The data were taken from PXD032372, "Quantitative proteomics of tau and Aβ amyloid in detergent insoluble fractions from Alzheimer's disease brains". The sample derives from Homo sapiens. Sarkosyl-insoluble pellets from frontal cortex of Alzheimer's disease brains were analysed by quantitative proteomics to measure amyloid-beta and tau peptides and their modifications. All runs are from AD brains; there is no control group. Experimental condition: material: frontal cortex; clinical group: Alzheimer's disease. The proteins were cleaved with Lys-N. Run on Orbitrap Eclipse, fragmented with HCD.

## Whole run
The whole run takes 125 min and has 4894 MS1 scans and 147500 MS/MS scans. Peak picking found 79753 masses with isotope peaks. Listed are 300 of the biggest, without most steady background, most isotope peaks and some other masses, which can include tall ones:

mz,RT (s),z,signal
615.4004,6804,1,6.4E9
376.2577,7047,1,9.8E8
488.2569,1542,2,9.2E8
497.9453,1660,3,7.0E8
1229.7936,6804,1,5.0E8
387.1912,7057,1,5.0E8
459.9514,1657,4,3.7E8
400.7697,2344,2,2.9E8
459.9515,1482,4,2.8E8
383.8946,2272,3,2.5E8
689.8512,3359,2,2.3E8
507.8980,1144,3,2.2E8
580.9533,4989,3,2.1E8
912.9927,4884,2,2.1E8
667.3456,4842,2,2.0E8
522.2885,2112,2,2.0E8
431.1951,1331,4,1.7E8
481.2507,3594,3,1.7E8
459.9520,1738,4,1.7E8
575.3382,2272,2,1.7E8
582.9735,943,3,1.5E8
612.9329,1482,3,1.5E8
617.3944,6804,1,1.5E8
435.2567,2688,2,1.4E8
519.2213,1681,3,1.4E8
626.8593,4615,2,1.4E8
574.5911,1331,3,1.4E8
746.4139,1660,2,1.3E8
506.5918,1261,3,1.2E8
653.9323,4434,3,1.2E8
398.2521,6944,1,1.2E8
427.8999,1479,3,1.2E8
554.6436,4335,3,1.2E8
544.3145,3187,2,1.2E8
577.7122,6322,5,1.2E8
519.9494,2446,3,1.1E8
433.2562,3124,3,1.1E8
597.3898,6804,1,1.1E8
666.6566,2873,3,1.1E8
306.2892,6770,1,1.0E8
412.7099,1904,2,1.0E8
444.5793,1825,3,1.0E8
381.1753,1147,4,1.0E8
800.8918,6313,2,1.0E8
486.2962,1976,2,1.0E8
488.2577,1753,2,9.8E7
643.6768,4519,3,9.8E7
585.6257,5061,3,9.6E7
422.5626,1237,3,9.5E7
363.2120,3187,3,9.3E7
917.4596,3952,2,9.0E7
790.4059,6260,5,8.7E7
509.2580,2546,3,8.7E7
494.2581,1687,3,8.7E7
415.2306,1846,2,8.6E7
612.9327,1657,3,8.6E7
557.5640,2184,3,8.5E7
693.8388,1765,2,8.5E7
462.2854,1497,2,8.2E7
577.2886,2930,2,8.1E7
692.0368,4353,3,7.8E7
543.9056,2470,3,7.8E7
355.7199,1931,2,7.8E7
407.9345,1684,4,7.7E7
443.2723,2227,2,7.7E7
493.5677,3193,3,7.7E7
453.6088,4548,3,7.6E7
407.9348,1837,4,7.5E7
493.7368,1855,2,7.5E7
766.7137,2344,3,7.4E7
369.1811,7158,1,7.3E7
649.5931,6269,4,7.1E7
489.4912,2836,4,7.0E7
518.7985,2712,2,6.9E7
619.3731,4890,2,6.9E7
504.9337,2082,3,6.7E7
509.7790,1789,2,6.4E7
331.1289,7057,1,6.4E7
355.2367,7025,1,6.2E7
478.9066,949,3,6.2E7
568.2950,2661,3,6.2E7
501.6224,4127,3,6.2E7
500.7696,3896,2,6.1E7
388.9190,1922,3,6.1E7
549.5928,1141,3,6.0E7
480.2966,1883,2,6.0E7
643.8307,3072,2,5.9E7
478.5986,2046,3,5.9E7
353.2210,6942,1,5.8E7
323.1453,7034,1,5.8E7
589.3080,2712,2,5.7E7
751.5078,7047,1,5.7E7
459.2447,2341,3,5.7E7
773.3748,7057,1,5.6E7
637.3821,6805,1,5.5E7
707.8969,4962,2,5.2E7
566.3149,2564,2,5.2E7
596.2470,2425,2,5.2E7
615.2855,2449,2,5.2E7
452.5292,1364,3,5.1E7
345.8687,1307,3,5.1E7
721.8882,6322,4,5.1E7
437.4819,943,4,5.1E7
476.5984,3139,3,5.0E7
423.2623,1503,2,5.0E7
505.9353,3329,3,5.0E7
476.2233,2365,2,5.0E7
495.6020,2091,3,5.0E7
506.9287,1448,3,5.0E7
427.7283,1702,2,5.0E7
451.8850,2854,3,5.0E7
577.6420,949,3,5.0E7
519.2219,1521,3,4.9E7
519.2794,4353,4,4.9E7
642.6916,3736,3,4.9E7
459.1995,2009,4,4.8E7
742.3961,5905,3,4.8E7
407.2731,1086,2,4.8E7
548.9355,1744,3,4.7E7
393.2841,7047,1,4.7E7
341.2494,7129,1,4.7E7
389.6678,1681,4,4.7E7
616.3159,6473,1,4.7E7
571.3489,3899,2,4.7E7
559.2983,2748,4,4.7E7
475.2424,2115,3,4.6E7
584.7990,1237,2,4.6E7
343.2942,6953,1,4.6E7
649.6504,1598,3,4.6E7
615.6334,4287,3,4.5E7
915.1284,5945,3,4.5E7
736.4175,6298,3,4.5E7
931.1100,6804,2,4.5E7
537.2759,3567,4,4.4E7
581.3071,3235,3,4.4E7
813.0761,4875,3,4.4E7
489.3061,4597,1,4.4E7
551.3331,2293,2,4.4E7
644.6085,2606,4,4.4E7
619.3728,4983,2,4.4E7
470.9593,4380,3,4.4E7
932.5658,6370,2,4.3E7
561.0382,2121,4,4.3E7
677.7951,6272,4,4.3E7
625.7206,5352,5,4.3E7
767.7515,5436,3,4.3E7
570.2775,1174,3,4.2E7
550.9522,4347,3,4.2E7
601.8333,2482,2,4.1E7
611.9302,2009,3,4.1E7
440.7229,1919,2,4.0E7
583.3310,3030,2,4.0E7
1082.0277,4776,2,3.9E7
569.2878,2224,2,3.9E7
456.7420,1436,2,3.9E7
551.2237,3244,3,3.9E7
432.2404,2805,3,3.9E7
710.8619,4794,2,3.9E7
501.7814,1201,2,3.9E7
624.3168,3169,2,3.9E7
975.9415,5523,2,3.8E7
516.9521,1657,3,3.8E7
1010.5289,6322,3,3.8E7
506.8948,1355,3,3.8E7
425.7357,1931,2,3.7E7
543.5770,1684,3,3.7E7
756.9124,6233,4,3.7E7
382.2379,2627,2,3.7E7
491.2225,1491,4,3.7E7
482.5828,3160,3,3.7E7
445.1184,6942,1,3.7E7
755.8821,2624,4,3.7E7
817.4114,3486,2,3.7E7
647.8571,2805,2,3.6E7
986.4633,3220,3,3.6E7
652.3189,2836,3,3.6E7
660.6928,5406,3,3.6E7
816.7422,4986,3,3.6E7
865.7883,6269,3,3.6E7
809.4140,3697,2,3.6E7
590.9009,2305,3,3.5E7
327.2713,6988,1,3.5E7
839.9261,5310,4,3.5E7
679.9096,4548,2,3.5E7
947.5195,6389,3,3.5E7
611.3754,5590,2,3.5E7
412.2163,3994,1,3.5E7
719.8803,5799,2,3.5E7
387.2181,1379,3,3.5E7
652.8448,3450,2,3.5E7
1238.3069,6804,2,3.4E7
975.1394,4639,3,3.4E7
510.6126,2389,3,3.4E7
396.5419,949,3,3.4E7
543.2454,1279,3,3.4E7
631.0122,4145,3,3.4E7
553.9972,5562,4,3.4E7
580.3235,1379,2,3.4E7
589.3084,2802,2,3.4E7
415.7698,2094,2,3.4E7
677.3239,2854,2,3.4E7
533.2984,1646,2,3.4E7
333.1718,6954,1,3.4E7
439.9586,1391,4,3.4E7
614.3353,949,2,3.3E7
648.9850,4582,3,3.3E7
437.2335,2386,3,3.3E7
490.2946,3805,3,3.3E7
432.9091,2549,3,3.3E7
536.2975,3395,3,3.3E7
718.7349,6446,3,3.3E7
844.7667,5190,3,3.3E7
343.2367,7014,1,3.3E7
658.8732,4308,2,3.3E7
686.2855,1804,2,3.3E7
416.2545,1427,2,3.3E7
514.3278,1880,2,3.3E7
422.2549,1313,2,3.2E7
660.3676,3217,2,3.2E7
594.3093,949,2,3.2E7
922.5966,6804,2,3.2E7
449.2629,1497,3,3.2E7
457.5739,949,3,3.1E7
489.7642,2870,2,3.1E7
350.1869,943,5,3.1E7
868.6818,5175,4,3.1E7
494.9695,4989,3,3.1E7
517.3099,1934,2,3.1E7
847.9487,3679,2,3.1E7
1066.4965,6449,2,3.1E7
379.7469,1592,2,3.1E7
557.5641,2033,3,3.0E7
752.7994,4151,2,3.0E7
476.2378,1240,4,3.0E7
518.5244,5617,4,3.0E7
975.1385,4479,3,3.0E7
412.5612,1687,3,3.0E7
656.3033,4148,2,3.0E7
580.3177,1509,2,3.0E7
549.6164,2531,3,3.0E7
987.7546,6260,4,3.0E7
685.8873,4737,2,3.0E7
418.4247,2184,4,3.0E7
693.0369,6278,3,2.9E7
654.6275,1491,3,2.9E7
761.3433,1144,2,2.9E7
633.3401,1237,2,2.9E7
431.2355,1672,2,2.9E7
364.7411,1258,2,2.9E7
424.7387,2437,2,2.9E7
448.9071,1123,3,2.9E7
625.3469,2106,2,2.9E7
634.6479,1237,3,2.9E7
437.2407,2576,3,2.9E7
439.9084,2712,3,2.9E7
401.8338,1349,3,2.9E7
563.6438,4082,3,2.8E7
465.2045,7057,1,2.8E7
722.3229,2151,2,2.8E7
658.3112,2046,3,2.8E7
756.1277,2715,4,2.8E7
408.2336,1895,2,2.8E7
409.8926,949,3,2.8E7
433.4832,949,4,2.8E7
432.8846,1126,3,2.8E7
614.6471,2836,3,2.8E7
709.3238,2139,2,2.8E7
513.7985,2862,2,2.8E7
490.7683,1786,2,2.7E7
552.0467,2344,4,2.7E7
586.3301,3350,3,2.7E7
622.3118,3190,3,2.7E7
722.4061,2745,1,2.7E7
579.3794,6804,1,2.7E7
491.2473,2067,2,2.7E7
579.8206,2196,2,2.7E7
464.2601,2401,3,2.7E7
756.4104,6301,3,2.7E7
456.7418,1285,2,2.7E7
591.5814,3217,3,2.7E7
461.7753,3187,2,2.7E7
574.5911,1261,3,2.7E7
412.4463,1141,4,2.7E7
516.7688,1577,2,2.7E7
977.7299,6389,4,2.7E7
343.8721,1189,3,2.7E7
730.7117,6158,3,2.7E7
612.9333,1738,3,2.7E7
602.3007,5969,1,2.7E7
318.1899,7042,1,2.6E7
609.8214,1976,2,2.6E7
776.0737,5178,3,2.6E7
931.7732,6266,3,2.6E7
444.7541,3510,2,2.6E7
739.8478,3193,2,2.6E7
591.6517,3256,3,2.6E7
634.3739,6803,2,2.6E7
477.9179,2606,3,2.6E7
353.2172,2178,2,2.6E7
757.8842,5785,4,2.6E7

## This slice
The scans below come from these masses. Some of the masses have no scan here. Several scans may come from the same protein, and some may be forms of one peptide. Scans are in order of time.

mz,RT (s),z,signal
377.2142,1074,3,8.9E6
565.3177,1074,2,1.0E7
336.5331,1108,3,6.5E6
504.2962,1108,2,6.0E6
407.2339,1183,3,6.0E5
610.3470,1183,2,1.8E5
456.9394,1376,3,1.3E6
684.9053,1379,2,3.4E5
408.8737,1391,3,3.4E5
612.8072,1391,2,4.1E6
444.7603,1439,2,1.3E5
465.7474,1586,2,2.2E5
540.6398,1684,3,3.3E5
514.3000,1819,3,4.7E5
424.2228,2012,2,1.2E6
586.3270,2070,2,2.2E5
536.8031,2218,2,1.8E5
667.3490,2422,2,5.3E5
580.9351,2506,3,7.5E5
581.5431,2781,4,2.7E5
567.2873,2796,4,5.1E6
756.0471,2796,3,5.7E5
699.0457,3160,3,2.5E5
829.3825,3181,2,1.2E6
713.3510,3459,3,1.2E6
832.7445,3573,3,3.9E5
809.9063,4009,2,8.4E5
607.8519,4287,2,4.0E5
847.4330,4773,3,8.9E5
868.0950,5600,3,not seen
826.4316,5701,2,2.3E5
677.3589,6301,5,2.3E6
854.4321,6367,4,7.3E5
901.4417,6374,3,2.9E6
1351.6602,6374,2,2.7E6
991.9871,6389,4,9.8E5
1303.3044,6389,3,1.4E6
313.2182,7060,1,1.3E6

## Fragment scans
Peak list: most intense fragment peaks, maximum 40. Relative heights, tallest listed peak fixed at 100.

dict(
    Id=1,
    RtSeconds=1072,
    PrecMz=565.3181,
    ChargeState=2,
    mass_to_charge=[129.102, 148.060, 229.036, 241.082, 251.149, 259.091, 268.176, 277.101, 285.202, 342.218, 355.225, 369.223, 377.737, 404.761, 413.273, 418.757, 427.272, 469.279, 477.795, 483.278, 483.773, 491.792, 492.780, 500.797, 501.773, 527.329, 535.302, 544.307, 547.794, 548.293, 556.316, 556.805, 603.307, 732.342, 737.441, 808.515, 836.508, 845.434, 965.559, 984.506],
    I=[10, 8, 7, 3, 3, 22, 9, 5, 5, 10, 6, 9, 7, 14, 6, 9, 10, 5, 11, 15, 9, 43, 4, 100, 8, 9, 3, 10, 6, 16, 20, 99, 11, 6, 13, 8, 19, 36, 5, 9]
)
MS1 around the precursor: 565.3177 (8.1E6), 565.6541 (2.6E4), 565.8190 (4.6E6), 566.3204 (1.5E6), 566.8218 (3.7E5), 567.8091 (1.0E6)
Candidate: KRIERAVEE, 0.99
From: Gamma-enolase (ENO2, P09104)
Fragment assignments: 556.805 precursor-NH3++, 491.792 b8++, 845.434 y7, 259.091 y2-H2O, 556.316 precursor-H2O++, 836.508 b7-NH3, 483.278 b8-NH3++, 737.441 b6-NH3, 603.307 y5, 342.218 b5++, 427.272 b7++, 984.506 y8-NH3, 268.176 b2-NH3, 527.329 b4, 418.757 b7-NH3++, 369.223 b6-NH3++, 148.060 y1, 377.737 b6++, 285.202 b2, 277.101 y2, 965.559 b8-NH3

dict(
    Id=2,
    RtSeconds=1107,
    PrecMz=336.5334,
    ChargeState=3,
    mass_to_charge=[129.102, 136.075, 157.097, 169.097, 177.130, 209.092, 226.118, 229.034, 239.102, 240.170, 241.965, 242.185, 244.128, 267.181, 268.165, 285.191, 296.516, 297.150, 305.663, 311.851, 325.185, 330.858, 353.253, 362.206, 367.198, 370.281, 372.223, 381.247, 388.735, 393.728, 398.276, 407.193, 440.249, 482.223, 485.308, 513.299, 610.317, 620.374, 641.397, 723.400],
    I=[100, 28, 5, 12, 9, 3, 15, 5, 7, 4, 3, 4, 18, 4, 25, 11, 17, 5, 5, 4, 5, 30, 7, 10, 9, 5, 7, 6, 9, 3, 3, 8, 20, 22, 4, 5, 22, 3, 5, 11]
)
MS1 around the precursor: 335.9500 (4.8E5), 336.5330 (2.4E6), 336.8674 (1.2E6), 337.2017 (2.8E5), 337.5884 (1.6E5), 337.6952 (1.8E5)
Candidate: KGVIKDKYG, 0.99
From: Gamma-enolase (ENO2, P09104)
Fragment assignments: 129.102 internal GV-CO, 330.858 precursor-NH3+++, 136.075 immonium Y, 268.165 b3-NH3, 610.317 y5, 482.223 y4, 440.249 y8++, 244.128 internal KD, 169.097 b2-NH3, 285.191 b3, 723.400 y6, 362.206 y6++, 367.198 y3, 407.193 internal DKY, 239.102 y2, 372.223 internal KDK, 381.247 b4-NH3, 305.663 y5++, 297.150 y5-NH3++, 370.281 a4, 641.397 b6, 157.097 internal GV, 485.308 internal IKDK, 267.181 b3-H2O, 242.185 internal IK, 398.276 b4

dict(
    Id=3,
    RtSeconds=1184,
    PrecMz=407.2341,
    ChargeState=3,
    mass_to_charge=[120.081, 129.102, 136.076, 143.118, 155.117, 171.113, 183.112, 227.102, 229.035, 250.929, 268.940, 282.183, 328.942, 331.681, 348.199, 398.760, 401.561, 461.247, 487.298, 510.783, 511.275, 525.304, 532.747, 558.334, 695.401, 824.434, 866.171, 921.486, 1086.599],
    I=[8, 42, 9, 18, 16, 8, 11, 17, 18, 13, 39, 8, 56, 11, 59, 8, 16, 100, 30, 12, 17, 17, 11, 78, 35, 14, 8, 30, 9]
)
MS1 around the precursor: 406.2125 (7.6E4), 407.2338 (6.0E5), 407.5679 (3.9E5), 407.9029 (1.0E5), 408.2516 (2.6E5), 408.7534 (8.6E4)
Candidate: KAVPEHAARLQ, 0.99
From: Dynactin subunit 3 (DCTN3, O75935)
Fragment assignments: 461.247 y8++, 558.334 y5, 348.199 y6++, 695.401 y6, 487.298 y4, 921.486 y8, 143.118 internal AV-CO, 525.304 b5, 227.102 internal PE, 401.561 precursor-NH3+++, 824.434 y7, 510.783 y9++, 183.112 b2-NH3, 331.681 b6++, 171.113 internal AV, 282.183 b3-NH3

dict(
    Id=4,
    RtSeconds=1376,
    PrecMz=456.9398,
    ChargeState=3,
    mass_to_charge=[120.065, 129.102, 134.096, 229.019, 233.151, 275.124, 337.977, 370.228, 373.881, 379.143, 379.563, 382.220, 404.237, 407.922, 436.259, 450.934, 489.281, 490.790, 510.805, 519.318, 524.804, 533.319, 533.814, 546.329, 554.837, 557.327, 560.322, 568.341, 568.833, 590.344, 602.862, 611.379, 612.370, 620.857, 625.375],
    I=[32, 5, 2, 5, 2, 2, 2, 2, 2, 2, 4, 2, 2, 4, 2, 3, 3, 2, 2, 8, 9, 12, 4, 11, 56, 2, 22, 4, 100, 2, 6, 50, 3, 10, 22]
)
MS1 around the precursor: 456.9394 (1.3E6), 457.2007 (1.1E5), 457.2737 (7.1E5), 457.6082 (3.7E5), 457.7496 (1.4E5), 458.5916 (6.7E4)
Candidate: KQGPRTRVAAAIT, 0.90
From: Tropomodulin-2 (TMOD2, Q9NZR1)
Fragment assignments: 568.833 b11++, 120.065 y1, 625.375 b12++, 560.322 b11-NH3++, 533.319 b10++, 620.857 y12++, 524.804 b10-NH3++, 519.318 y10-H2O++, 489.281 b9-NH3++, 450.934 precursor-H2O+++, 233.151 y2

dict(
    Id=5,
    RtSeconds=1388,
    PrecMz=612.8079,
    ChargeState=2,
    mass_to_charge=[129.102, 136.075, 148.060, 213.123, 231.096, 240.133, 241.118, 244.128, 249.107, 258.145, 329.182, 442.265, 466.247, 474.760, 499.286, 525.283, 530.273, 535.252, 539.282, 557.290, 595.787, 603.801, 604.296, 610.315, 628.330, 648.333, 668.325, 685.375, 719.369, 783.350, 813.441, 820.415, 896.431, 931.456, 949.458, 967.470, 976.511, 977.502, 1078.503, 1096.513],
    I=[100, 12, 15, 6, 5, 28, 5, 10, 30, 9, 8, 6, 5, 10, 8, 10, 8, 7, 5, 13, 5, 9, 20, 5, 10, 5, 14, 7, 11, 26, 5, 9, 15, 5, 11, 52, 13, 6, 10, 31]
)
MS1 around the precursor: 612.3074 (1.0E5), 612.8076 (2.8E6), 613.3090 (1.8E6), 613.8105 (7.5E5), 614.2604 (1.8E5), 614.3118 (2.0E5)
Candidate: KEAIDKAGYTE, 0.99
From: Gamma-enolase (ENO2, P09104)
Fragment assignments: 967.470 y9, 1096.513 y10, 249.107 y2, 240.133 b2-H2O, 783.350 y7, 604.296 precursor-NH3++, 896.431 y8, 148.060 y1, 668.325 y6, 976.511 b9, 557.290 b5, 136.075 immonium Y, 949.458 y9-H2O, 1078.503 y10-H2O, 244.128 internal DK, 603.801 precursor-H2O++, 258.145 b2, 530.273 b10-H2O++, 329.182 b3, 442.265 b4, 231.096 y2-H2O, 241.118 b2-NH3, 539.282 b10++, 813.441 b8

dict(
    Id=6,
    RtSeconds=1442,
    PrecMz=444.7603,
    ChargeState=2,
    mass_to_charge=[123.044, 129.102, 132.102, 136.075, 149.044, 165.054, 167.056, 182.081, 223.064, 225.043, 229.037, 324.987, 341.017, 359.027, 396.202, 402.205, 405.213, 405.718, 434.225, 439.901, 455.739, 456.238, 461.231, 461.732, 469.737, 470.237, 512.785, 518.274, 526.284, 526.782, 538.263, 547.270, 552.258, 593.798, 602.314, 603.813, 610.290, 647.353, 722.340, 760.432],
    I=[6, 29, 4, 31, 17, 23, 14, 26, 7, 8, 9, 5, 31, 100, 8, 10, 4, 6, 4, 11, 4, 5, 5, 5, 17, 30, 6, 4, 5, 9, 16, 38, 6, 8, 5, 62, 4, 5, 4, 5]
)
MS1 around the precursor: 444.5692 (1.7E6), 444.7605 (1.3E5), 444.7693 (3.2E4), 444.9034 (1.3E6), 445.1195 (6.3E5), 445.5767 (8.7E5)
Candidate: unidentified

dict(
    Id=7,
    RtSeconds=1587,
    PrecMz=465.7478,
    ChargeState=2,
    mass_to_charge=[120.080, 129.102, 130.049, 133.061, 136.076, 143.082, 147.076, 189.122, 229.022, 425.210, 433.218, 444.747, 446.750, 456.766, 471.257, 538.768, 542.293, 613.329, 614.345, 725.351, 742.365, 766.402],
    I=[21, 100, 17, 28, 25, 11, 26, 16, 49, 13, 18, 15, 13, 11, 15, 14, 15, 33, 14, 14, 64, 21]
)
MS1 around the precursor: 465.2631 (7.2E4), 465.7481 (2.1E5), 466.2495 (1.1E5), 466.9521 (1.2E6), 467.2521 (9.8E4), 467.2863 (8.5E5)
Candidate: KNEVAAEVA, 0.95
From: Methionine--tRNA ligase, cytoplasmic (MARS1, P56192)
Fragment assignments: 742.365 b7, 613.329 b6, 189.122 y2, 542.293 b5, 471.257 b4, 725.351 b7-NH3

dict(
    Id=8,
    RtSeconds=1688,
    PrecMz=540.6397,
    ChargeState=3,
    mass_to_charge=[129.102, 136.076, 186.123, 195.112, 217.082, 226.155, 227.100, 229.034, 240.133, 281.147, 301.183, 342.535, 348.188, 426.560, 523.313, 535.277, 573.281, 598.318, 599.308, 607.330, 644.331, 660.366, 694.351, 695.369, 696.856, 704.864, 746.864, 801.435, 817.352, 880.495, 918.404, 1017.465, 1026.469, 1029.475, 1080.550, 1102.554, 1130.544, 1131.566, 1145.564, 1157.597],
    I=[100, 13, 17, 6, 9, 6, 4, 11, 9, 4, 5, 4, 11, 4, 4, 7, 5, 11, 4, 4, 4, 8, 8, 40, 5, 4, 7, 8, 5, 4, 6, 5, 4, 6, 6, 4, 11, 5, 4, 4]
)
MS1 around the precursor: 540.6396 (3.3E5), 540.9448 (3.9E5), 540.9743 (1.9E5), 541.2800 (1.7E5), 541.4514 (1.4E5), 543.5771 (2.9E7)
Candidate: KQLAVAEGKPPEAPKG, 0.90
From: Methionine--tRNA ligase, cytoplasmic (MARS1, P56192)
Fragment assignments: 695.369 y7, 186.123 y2-H2O, 598.318 y6, 348.188 y7++, 240.133 b2-NH3, 660.366 b13++, 301.183 y3

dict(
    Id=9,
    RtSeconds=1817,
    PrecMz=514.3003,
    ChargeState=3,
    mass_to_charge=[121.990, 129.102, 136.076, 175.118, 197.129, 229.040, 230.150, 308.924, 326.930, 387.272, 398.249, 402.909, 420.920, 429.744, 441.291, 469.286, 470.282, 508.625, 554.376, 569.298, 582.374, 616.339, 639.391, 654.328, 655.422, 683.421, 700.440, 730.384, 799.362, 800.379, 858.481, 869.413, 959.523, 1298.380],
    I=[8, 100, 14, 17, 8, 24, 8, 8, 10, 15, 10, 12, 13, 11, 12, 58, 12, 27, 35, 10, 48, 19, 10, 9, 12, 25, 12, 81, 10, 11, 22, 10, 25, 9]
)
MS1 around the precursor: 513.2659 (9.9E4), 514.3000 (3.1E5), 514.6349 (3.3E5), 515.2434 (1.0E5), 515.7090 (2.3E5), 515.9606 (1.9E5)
Candidate: RVAAAITKNNDLVR, 0.99
From: Tropomodulin-2 (TMOD2, Q9NZR1)
Fragment assignments: 730.384 y6, 469.286 b5, 582.374 b6, 554.376 a6, 508.625 precursor-NH3+++, 959.523 y8, 683.421 b7, 858.481 y7, 616.339 y5, 175.118 y1, 387.272 y3, 655.422 a7, 441.291 a5, 429.744 y7++, 569.298 b11-NH3++, 398.249 b4, 230.150 internal TK

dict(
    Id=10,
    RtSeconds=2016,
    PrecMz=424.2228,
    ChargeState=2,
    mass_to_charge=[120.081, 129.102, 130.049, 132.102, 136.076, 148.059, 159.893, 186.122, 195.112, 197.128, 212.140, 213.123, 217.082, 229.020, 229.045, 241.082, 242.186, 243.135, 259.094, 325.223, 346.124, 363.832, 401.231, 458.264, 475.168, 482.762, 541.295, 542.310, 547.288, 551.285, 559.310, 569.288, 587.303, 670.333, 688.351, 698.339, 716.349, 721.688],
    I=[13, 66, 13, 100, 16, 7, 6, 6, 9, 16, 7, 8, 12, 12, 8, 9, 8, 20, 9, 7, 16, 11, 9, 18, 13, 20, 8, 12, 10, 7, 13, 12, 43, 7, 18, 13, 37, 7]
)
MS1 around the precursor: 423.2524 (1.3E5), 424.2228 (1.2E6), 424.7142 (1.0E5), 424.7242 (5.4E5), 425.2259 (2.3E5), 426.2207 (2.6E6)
Candidate: KLSEEEL, 0.60; KISEEEL, 0.15
From: Tropomodulin-2 (TMOD2, Q9NZR1) (or a close relative), if the peptide is right
Fragment assignments (first sequence): 132.102 y1, 587.303 b5, 716.349 b6, 243.135 y2-H2O, 688.351 a6, 458.264 b4, 346.124 internal SEE, 475.168 internal SEEE, 698.339 b6-H2O, 559.310 a5, 569.288 b5-H2O, 242.186 b2

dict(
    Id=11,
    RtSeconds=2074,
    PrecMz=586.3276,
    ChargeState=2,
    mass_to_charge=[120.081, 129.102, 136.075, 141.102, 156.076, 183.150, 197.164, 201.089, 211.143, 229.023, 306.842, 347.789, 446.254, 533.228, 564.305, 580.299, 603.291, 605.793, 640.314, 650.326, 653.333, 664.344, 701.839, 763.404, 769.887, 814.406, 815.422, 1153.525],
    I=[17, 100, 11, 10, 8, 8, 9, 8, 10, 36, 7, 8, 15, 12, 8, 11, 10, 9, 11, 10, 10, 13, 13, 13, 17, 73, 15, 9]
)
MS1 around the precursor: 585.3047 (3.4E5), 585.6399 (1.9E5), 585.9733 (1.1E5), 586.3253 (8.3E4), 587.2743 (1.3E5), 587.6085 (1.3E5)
Candidate: no confident match

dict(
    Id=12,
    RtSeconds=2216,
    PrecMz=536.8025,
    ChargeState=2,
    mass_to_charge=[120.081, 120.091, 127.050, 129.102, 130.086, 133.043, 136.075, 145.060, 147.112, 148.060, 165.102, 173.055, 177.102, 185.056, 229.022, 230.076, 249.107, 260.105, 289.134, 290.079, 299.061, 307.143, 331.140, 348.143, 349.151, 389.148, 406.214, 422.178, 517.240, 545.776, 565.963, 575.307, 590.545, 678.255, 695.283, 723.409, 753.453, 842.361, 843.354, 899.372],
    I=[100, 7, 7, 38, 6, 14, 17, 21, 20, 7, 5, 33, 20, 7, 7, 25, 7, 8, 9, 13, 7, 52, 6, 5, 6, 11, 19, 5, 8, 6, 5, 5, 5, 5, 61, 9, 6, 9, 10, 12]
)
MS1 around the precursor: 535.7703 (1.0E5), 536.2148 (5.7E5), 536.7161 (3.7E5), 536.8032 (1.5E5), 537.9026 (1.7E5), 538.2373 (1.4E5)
Candidate: KAANGVVLATE, 0.90
From: Proteasome subunit alpha type-2 (PSMA2, P25787)
Fragment assignments: 148.060 y1, 249.107 y2, 753.453 b8

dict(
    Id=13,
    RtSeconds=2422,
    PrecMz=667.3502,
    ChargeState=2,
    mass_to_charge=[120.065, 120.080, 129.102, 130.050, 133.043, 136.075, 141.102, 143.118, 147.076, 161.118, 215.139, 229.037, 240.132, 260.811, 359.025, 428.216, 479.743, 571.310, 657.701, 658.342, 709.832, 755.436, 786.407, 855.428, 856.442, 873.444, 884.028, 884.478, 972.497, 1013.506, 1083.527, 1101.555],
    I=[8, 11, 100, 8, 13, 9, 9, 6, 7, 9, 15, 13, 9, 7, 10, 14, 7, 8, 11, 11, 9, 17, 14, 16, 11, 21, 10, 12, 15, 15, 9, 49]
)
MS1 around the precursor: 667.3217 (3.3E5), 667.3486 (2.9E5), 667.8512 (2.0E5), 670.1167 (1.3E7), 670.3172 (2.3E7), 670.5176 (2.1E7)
Candidate: KSQLNSQSVEIT, 0.99
From: General vesicular transport factor p115 (USO1, O60763)
Fragment assignments: 1101.555 b10, 873.444 b8, 855.428 b8-H2O, 215.139 y2-H2O, 972.497 b9, 428.216 b8-H2O++, 786.407 b7, 658.342 b6, 1083.527 b10-H2O, 120.065 y1, 571.310 b5

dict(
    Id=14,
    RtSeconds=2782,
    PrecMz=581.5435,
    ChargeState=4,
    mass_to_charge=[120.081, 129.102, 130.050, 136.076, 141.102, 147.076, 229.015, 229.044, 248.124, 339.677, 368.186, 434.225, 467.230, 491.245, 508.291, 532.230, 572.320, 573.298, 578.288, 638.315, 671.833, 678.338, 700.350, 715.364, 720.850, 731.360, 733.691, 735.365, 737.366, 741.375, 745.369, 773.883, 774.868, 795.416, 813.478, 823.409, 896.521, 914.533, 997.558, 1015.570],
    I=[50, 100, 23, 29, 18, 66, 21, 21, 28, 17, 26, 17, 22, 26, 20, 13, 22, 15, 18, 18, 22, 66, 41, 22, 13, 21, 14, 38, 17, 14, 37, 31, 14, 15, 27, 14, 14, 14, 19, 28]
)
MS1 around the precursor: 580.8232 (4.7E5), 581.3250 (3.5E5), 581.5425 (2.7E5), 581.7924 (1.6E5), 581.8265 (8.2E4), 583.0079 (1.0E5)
Candidate: KEALEQKDREDFVPFTGEK[Carbamidomethyl], 0.15; KEALEQKDREDFVPFTGE[Carbamidomethyl]K, 0.15
From: Tropomodulin-2 (TMOD2, Q9NZR1), if the peptide is right
Fragment assignments (first sequence): 120.081 immonium F, 735.365 y6, 745.369 b12++, 368.186 y6++, 491.245 y4, 671.833 b11++, 638.315 y5

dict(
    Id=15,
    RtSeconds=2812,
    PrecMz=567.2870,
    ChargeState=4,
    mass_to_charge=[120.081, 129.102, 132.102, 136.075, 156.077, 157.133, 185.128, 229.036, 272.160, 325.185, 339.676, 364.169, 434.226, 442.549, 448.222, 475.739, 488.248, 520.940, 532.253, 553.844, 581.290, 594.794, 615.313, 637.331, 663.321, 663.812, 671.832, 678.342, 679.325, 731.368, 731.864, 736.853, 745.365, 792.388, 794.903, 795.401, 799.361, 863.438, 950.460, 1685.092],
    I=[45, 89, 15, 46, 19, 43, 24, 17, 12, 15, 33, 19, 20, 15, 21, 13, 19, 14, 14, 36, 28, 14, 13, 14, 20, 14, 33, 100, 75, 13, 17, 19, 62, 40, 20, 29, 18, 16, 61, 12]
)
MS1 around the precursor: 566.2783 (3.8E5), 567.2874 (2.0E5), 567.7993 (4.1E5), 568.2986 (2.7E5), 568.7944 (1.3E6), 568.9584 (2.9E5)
Candidate: KEALEQKDREDFVPFTGEK, 0.90
From: Tropomodulin-2 (TMOD2, Q9NZR1)
Fragment assignments: 678.342 y6, 129.102 y1-H2O, 745.365 b12++, 120.081 immonium F, 671.832 b11++, 339.676 y6++, 795.401 b13++ isotope, 581.290 y5, 448.222 b11+++, 794.903 b13++, 663.321 b11-NH3++, 434.226 y4, 736.853 b12-NH3++

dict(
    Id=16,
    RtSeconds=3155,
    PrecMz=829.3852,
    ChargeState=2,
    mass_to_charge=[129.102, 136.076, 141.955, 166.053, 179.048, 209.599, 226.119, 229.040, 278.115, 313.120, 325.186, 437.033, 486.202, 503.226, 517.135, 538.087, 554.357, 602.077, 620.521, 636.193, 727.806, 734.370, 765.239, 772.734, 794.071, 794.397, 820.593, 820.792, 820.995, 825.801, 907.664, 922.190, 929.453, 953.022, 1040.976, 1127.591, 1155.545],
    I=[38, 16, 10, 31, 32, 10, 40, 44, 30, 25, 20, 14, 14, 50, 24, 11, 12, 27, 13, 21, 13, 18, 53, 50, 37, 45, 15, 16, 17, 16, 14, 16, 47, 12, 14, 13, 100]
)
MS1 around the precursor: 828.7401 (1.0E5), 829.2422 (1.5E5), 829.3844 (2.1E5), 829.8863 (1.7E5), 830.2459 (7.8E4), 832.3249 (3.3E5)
Candidate: KGLQVGGC[Carbamidomethyl]EPEPQVC[Carbamidomethyl], 0.90
From: Thimet oligopeptidase (THOP1, P52888)
Fragment assignments: 1155.545 b11, 503.226 y4, 929.453 b9, 179.048 y1, 278.115 y2, 325.186 internal PQV, 486.202 y4-NH3

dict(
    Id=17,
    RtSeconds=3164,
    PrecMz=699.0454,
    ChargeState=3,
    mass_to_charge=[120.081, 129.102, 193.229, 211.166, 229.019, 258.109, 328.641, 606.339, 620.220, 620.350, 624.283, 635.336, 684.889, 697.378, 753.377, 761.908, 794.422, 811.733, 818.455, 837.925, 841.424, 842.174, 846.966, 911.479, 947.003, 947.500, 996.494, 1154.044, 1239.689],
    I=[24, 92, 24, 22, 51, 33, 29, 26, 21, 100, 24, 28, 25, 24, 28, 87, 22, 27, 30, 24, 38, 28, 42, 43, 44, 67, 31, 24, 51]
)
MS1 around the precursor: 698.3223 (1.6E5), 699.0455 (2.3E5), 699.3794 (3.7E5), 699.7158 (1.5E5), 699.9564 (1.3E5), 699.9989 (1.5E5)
Candidate: KAQPARPPPPAQPGEIGEAIA, 0.90
From: Sorbin and SH3 domain-containing protein 2 (SORBS2, O94875)
Fragment assignments: 620.350 b12++, 761.908 b15++, 947.500 b19++ isotope, 1239.689 b12, 947.003 b19++, 911.479 b18++, 846.966 b17++, 258.109 internal GEA, 818.455 b16++, 697.378 b14++

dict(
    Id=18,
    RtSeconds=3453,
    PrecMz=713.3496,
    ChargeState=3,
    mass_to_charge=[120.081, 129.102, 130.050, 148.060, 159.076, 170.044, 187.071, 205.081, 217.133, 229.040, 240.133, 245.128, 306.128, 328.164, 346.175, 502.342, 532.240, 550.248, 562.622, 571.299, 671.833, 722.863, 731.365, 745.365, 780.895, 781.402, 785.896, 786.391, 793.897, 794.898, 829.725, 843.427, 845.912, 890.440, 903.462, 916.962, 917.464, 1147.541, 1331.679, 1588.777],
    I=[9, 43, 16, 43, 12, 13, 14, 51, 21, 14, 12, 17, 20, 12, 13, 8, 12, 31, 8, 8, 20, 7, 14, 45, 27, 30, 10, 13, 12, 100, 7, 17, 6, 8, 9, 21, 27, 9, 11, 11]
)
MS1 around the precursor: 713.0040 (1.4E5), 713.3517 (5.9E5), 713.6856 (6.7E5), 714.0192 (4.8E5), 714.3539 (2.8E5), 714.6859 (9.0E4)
Against scan 15, this peptide measures about 128.09 Da lighter. Recurring here: scan 15's b11++, b12++ and b13++. Moved by the same mass: scan 15's y4 to 306.128 (y3 here), y6 to 550.248 (y5 here).
Candidate: KEALEQKDREDFVPFTGE, 0.90
From: Tropomodulin-2 (TMOD2, Q9NZR1)
Fragment assignments: 794.898 b13++, 205.081 y2, 745.365 b12++, 148.060 y1, 550.248 y5, 917.464 b15++ isotope, 916.962 b15++, 217.133 internal PF-CO, 306.128 y3, 671.833 b11++, 245.128 internal PF, 843.427 b14++, 130.050 y1-H2O, 187.071 y2-H2O, 786.391 b13-NH3++, 346.175 internal PFT, 532.240 y5-H2O, 159.076 internal TG, 328.164 internal PFT-H2O, 240.133 b2-H2O, 1588.777 b13, 785.896 b13-H2O++, 120.081 immonium F

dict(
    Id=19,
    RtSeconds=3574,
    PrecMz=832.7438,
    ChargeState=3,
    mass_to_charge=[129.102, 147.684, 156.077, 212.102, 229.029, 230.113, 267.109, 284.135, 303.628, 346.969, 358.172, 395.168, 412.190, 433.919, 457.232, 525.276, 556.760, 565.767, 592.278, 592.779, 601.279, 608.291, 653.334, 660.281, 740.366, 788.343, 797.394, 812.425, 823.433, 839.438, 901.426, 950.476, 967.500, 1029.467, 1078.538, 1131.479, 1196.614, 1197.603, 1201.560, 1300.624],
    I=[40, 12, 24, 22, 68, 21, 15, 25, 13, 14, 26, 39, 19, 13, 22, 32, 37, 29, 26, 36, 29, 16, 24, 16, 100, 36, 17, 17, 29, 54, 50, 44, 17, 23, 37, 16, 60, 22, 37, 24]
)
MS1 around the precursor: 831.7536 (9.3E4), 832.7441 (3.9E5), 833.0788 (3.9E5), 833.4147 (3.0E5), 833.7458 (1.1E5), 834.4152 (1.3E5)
Candidate: KC[Carbamidomethyl]QNEQLQTAVTQQVSQIQQH, 0.99
From: General vesicular transport factor p115 (USO1, O60763)
Fragment assignments: 740.366 y6, 1196.614 y10, 839.438 y7, 901.426 b7, 950.476 y8-NH3, 395.168 y3-NH3, 556.760 b9-H2O++, 1078.538 y9-NH3, 1201.560 b10, 592.779 b10-NH3++, 788.343 b6, 525.276 y4, 565.767 b9++, 601.279 b10++, 358.172 internal TQQ, 592.278 b10-H2O++, 284.135 y2, 1300.624 b11, 156.077 y1, 653.334 y5, 1029.467 b8, 212.102 internal QT-H2O, 230.113 internal QT, 412.190 y3, 967.500 y8, 660.281 b5, 267.109 y2-NH3

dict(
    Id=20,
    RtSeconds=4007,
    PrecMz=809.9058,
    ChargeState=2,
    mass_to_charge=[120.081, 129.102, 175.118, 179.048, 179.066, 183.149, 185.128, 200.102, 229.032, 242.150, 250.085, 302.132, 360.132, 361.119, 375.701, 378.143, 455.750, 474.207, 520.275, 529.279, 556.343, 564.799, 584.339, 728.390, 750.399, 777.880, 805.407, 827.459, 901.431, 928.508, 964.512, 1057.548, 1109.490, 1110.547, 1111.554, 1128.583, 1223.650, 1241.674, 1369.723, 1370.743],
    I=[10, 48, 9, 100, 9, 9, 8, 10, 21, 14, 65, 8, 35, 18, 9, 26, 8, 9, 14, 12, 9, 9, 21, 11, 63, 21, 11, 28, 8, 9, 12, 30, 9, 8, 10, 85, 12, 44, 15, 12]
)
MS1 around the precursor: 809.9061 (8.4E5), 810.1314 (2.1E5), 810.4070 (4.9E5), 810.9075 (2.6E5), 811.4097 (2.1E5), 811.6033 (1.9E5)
Candidate: KVN[Deamidated]QIGSVTEAIQAC[Carbamidomethyl], 0.75; KVNQ[Deamidated]IGSVTEAIQAC[Carbamidomethyl], 0.20
From: Gamma-enolase (ENO2, P09104)
Fragment assignments (first sequence): 179.048 y1, 1128.583 b11, 250.085 y2, 1241.674 b12, 360.132 y3-H2O, 1057.548 b10, 827.459 b8, 378.143 y3, 584.339 b5, 361.119 y3-NH3, 1369.723 b13, 242.150 internal QI, 520.275 b10-H2O++, 529.279 b10++, 1223.650 b12-H2O, 728.390 b7, 1111.554 b11-NH3, 200.102 internal QA, 564.799 b11++, 556.343 a5, 928.508 b9, 302.132 internal TEA, 455.750 b9-H2O++, 185.128 internal AI

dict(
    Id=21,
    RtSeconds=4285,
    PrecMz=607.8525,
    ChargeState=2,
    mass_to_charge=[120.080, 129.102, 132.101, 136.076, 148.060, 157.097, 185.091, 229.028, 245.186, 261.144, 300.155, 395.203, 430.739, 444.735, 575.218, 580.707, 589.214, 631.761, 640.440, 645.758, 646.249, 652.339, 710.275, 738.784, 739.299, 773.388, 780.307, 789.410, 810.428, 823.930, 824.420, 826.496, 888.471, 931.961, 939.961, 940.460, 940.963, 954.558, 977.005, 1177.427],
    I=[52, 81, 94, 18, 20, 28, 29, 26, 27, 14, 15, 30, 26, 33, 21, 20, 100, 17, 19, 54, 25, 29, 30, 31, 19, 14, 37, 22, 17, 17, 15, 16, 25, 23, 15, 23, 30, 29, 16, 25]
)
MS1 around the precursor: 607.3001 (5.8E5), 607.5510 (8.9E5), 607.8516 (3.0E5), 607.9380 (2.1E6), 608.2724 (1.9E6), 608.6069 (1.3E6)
Candidate: KLVSIVADQLE, 0.90
From: UDP-N-acetylglucosamine--peptide N-acetylglucosaminyltransferase 110 kDa subunit (OGT, O15294)
Fragment assignments: 954.558 b9, 148.060 y1, 640.440 b6, 826.496 b8, 261.144 y2

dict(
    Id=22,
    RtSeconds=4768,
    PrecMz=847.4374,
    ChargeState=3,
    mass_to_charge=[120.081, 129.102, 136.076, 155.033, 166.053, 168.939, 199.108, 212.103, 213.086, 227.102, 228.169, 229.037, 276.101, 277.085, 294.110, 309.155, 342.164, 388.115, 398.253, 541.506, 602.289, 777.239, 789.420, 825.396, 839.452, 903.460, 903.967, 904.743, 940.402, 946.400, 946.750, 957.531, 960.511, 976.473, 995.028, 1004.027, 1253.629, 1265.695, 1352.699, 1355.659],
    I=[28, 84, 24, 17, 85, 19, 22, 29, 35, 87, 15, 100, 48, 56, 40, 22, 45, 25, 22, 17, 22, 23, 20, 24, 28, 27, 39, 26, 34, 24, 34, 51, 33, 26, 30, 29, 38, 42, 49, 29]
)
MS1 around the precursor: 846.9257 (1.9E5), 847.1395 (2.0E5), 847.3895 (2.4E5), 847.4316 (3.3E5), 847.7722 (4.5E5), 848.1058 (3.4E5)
Candidate: KVKPVFEEPPNPTNVEISLQQM[Oxidation], 0.90
From: Tropomodulin-2 (TMOD2, Q9NZR1)
Fragment assignments: 166.053 y1, 277.085 y2-NH3, 957.531 b8, 276.101 y2-H2O, 1265.695 b11, 294.110 y2, 903.967 b16++ isotope, 995.028 b18-NH3++, 120.081 immonium F, 903.460 b16++, 309.155 internal PPN, 789.420 b14++, 228.169 b2

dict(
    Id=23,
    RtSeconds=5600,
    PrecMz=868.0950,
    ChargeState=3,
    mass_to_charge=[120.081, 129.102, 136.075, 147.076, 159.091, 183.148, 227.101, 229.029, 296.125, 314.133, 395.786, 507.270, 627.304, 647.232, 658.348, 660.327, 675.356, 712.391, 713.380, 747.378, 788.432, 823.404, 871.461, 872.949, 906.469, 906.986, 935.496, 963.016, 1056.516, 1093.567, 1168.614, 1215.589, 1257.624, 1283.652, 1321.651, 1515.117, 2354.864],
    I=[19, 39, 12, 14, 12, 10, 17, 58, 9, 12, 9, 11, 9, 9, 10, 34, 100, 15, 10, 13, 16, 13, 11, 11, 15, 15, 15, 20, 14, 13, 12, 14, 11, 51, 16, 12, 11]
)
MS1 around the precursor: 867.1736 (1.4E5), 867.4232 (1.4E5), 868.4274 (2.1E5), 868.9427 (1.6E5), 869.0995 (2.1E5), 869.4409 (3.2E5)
Candidate: KQLENVLDDLDPESAM[Oxidation]LPAGFRQ, 0.90
From: Tropomodulin-2 (TMOD2, Q9NZR1)
Fragment assignments: 675.356 y6, 1283.652 b11, 660.327 y12++, 120.081 b2-H2O++, 227.101 internal PE, 788.432 y7, 712.391 b6, 147.076 y1, 1093.567 y10, 314.133 internal PES, 1168.614 b10, 507.270 y4, 296.125 internal PES-H2O

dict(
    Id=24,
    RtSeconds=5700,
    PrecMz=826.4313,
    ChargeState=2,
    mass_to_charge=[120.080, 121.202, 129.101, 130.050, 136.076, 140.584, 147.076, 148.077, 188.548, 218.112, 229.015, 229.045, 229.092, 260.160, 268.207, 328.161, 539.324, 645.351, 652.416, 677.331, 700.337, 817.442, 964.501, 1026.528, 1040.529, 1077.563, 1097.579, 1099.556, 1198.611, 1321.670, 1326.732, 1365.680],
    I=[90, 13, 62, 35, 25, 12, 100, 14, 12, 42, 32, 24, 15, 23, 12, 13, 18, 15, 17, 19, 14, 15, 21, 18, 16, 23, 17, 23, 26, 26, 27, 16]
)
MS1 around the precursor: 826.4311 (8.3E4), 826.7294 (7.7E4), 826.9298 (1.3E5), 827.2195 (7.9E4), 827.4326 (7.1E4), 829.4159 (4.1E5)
Candidate: KTSQTVATFLDELAQ, 0.90
From: Thimet oligopeptidase (THOP1, P52888)
Fragment assignments: 147.076 y1, 120.080 immonium F, 218.112 y2, 130.050 y1-NH3, 1321.670 b12, 964.501 b9, 645.351 b6, 817.442 b8

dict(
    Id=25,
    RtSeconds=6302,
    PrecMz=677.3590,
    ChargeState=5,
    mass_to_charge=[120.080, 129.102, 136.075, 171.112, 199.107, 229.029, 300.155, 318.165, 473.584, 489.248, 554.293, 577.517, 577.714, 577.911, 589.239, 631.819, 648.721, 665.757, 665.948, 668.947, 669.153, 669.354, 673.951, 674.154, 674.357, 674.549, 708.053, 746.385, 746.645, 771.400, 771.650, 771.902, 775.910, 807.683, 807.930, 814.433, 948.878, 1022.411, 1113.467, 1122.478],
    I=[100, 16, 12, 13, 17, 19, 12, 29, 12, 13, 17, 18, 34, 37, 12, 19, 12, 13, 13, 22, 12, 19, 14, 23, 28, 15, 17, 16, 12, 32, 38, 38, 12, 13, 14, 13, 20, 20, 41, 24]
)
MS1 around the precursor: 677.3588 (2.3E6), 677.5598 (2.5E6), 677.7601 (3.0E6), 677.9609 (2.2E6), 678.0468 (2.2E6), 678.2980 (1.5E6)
Candidate: [Acetyl]-AGLTDLQRLQARVEELERWVYGPGGARGSR, 0.60
From: Dynactin subunit 3 (DCTN3, O75935), if the peptide is right
Fragment assignments: 674.357 precursor-NH3^5 2nd isotope, 674.154 precursor-NH3^5 isotope, 631.819 y12++, 554.293 y15+++, 673.951 precursor-NH3^5, 489.248 y10++, 814.433 y9, 136.075 immonium Y, 473.584 y13+++

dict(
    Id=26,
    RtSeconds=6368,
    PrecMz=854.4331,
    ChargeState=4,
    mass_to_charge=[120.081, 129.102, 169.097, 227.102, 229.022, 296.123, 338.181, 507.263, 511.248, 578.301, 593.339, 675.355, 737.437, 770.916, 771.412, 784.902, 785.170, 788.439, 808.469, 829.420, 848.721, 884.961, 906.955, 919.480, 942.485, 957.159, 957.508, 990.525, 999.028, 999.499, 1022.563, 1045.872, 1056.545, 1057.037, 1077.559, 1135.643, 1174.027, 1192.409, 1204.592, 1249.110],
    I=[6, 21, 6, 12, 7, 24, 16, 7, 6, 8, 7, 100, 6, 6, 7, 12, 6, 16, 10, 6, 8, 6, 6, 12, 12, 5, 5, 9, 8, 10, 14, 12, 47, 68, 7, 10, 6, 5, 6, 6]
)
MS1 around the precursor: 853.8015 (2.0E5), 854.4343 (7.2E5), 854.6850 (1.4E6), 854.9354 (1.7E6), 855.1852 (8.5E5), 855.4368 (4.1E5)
Against scan 23, the neutral mass is about 812.44 Da heavier. Recurring here: scan 23's y4, y6 and y7.
Candidate: KLSEEELKQLENVLDDLDPESAMLPAGFRQ, 0.90
From: Tropomodulin-2 (TMOD2, Q9NZR1)
Fragment assignments: 675.355 y6, 1056.545 b18++, 338.181 y6++, 788.439 y7, 227.102 internal PE, 942.485 b16++, 919.480 y8, 990.525 y9, 999.028 b17++, 578.301 y5, 771.412 y7-NH3, 1077.559 y10, 507.263 y4, 770.916 b13++, 120.081 immonium F, 1204.592 b21-NH3++, 884.961 b15++, 829.420 b7, 169.097 internal PA, 957.508 b8

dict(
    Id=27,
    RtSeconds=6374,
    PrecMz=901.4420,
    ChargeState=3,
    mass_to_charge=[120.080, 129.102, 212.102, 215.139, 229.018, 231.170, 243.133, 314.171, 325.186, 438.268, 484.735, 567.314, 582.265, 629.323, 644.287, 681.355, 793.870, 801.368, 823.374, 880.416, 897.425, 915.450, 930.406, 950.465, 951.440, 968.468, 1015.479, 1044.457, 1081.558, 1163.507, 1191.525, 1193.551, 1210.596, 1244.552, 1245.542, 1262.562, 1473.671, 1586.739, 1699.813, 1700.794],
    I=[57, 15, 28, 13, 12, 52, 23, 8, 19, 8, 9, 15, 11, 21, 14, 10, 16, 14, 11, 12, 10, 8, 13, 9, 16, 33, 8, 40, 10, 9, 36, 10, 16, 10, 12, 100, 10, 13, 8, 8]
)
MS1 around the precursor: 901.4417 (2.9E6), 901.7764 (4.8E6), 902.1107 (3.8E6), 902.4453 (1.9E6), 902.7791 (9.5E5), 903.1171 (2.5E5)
Candidate: KDATNVGDEGGFAPNILENSEALELV, 0.90
From: Gamma-enolase (ENO2, P09104)
Fragment assignments: 1262.562 b13, 120.080 immonium F, 231.170 y2, 1044.457 b11, 1191.525 b12, 212.102 internal PN, 243.133 internal LE, 629.323 b6, 325.186 internal PNI, 793.870 b16++, 567.314 internal PNILE, 801.368 b8, 215.139 internal LE-CO, 1586.739 b16, 930.406 b9, 1245.542 b13-NH3, 681.355 internal PNILEN, 1473.671 b15, 1244.552 b13-H2O, 314.171 internal EAL, 1699.813 b17, 1015.479 b20++, 438.268 internal PNIL

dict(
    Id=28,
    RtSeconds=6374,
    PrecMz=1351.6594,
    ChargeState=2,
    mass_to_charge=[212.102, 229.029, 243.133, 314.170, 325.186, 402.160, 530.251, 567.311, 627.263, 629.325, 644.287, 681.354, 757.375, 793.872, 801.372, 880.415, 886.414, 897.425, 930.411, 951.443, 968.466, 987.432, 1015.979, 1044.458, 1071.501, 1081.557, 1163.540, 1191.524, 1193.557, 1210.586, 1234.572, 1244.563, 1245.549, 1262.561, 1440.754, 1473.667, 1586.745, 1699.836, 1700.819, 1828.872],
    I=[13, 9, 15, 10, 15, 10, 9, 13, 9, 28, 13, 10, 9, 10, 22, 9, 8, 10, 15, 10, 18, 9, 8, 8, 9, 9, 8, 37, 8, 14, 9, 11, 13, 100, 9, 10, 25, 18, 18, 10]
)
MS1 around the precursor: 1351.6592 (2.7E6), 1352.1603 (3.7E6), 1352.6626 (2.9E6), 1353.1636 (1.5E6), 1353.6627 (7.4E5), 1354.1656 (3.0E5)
Same neutral mass as scan 27, at another charge and at about the same time. Shared peaks include scan 27's b9, b11, b12, b13, b15, b16, b16++ and b17.
Candidate: KDATNVGDEGGFAPNILENSEALELV, 0.90
From: Gamma-enolase (ENO2, P09104)
Fragment assignments: 1262.561 b13, 1191.524 b12, 629.325 b6, 1586.745 b16, 801.372 b8, 1699.836 b17, 930.411 b9, 243.133 internal LE, 325.186 internal PNI, 567.311 internal PNILE, 1245.549 b13-NH3, 212.102 internal PN, 1244.563 b13-H2O, 402.160 internal DATN, 793.872 b16++, 314.170 internal EAL, 1828.872 b18, 1473.667 b15, 681.354 internal PNILEN, 1234.572 a13, 1440.754 y13, 987.432 b10, 530.251 b5, 1044.458 b11, 1163.540 b23-NH3++

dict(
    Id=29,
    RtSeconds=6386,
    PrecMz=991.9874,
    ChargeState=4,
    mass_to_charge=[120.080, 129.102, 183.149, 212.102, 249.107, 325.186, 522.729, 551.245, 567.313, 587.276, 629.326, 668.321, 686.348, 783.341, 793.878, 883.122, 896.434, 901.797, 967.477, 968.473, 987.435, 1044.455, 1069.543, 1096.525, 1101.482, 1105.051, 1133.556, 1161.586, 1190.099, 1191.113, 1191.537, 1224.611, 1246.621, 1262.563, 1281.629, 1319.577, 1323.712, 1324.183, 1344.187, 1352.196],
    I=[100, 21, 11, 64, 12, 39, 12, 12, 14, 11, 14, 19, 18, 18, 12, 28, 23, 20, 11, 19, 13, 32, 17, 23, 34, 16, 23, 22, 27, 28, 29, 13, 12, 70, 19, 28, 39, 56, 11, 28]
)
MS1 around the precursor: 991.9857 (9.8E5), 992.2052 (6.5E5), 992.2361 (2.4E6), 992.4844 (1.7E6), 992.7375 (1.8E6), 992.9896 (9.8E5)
Candidate: KDATNVGDEGGFAPNILENSEALELVK[Carbamidomethyl]EAIDKAGYTE, 0.10; KDATNVGDEGGFAPNILENSE[Carbamidomethyl]ALELVKEAIDKAGYTE, 0.10; KDATNVGDEGGFAPNILE[Carbamidomethyl]NSEALELVKEAIDKAGYTE, 0.10; KDATNVGDEGGFAPNILENSEALE[Carbamidomethyl]LVKEAIDKAGYTE, 0.10
From: Gamma-enolase (ENO2, P09104), if the peptide is right
Fragment assignments (first sequence): 120.080 immonium F, 1262.563 b13, 212.102 internal PN, 325.186 internal PNI, 1044.455 b11, 1191.537 b12, 1352.196 y24++, 1190.099 y21++, 1096.525 y10, 896.434 y8, 1133.556 y20++, 901.797 y24+++, 1281.629 y11, 668.321 y6, 686.348 b7, 783.341 y7, 567.313 internal PNILE, 629.326 b6, 987.435 b10, 522.729 b11++, 249.107 y2, 793.878 b16++, 1246.621 y22++, 967.477 y9

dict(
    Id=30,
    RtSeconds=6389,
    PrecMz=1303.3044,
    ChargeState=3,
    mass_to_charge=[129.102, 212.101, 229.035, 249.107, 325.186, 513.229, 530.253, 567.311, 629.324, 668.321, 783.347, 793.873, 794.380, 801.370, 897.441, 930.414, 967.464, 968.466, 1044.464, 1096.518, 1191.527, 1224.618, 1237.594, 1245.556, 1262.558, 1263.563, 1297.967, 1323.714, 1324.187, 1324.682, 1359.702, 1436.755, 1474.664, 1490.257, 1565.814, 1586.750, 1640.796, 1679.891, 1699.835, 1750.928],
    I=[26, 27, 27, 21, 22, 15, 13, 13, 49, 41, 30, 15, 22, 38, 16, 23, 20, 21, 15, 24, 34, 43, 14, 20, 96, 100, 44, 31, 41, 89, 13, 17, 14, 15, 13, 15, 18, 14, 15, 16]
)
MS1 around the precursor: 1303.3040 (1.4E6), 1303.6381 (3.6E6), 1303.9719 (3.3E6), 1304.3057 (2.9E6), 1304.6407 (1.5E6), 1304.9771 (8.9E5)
Compared with scan 28, the neutral mass is about 1205.59 Da heavier. The peaks in common include scan 28's b8, b9, b11, b12, b13, b16, b16++ and b17.
Candidate: KDATNVGDEGGFAPNILENSEALELVKEAIDKAGYTE, 0.90
From: Gamma-enolase (ENO2, P09104)
Fragment assignments: 1263.563 b13 isotope, 1262.558 b13, 629.324 b6, 1224.618 y11, 668.321 y6, 801.370 b8, 1191.527 b12, 783.347 y7, 212.101 internal PN, 1096.518 y10, 930.414 b9, 794.380 b16++ isotope, 325.186 internal PNI, 249.107 y2, 968.466 y9 isotope, 1245.556 b13-NH3, 967.464 y9, 1436.755 y13, 1586.750 b16, 1044.464 b11, 1699.835 b17, 793.873 b16++, 513.229 b5-NH3, 1565.814 y14, 530.253 b5, 567.311 internal PNILE

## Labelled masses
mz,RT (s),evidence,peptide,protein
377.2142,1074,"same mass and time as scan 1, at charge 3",KRIERAVEE,ENO2
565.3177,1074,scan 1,KRIERAVEE,ENO2
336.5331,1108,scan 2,KGVIKDKYG,ENO2
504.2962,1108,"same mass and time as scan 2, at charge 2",KGVIKDKYG,ENO2
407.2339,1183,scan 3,KAVPEHAARLQ,DCTN3
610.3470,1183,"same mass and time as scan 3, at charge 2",KAVPEHAARLQ,DCTN3
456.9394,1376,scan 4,KQGPRTRVAAAIT,TMOD2
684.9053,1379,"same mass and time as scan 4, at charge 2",KQGPRTRVAAAIT,TMOD2
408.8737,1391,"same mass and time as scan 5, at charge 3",KEAIDKAGYTE,ENO2
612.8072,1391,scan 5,KEAIDKAGYTE,ENO2
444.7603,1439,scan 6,no label,-
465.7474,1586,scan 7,KNEVAAEVA,MARS1
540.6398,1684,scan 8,KQLAVAEGKPPEAPKG,MARS1
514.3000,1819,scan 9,RVAAAITKNNDLVR,TMOD2
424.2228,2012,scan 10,KLSEEEL (uncertain),"TMOD2 (or a close relative), if the peptide is right"
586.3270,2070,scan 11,no label,-
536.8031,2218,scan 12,KAANGVVLATE,PSMA2
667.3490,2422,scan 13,KSQLNSQSVEIT,USO1
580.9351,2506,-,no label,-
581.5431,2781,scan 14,KEALEQKDREDFVPFTGEK[Carbamidomethyl] (only a guess),"TMOD2, if the peptide is right"
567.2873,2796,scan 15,KEALEQKDREDFVPFTGEK,TMOD2
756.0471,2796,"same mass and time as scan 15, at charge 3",KEALEQKDREDFVPFTGEK,TMOD2
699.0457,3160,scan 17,KAQPARPPPPAQPGEIGEAIA,SORBS2
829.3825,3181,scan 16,KGLQVGGC[Carbamidomethyl]EPEPQVC[Carbamidomethyl],THOP1
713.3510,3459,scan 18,KEALEQKDREDFVPFTGE,TMOD2
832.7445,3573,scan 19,KC[Carbamidomethyl]QNEQLQTAVTQQVSQIQQH,USO1
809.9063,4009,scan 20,KVN[Deamidated]QIGSVTEAIQAC[Carbamidomethyl] (site uncertain),ENO2
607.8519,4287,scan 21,KLVSIVADQLE,OGT
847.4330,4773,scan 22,KVKPVFEEPPNPTNVEISLQQM[Oxidation],TMOD2
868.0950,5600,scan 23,KQLENVLDDLDPESAM[Oxidation]LPAGFRQ,TMOD2
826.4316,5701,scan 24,KTSQTVATFLDELAQ,THOP1
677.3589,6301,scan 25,[Acetyl]-AGLTDLQRLQARVEELERWVYGPGGARGSR (uncertain),"DCTN3, if the peptide is right"
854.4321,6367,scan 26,KLSEEELKQLENVLDDLDPESAMLPAGFRQ,TMOD2
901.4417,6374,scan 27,KDATNVGDEGGFAPNILENSEALELV,ENO2
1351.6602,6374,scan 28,KDATNVGDEGGFAPNILENSEALELV,ENO2
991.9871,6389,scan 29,KDATNVGDEGGFAPNILENSEALELVK[Carbamidomethyl]EAIDKAGYTE (only a guess),"ENO2, if the peptide is right"
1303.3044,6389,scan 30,KDATNVGDEGGFAPNILENSEALELVKEAIDKAGYTE,ENO2
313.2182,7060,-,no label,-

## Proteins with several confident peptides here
- Scans 1, 2, 5, 20, 27, 28 and 30: 6 peptides of Gamma-enolase (ENO2, P09104). These scans cover residues 193-238, 326-334 and 343-357 of its 434 residues. Scan 29 may belong here too.
- Scans 4, 9, 15, 18, 22, 23 and 26: 7 peptides of Tropomodulin-2 (TMOD2, Q9NZR1). These scans cover residues 23-52, 75-93, 171-192 and 323-342 of its 351 residues. Scans 10 and 14 may belong here too.
- Scans 7 and 8: 2 peptides of Methionine--tRNA ligase, cytoplasmic (MARS1, P56192). These scans cover residues 866-874 and 881-896 of its 900 residues.
- Scans 13 and 19: 2 peptides of General vesicular transport factor p115 (USO1, O60763). These scans cover residues 677-697 and 798-809 of its 962 residues.
- Scans 16 and 24: 2 peptides of Thimet oligopeptidase (THOP1, P52888). These scans cover residues 286-300 and 675-689 of its 689 residues.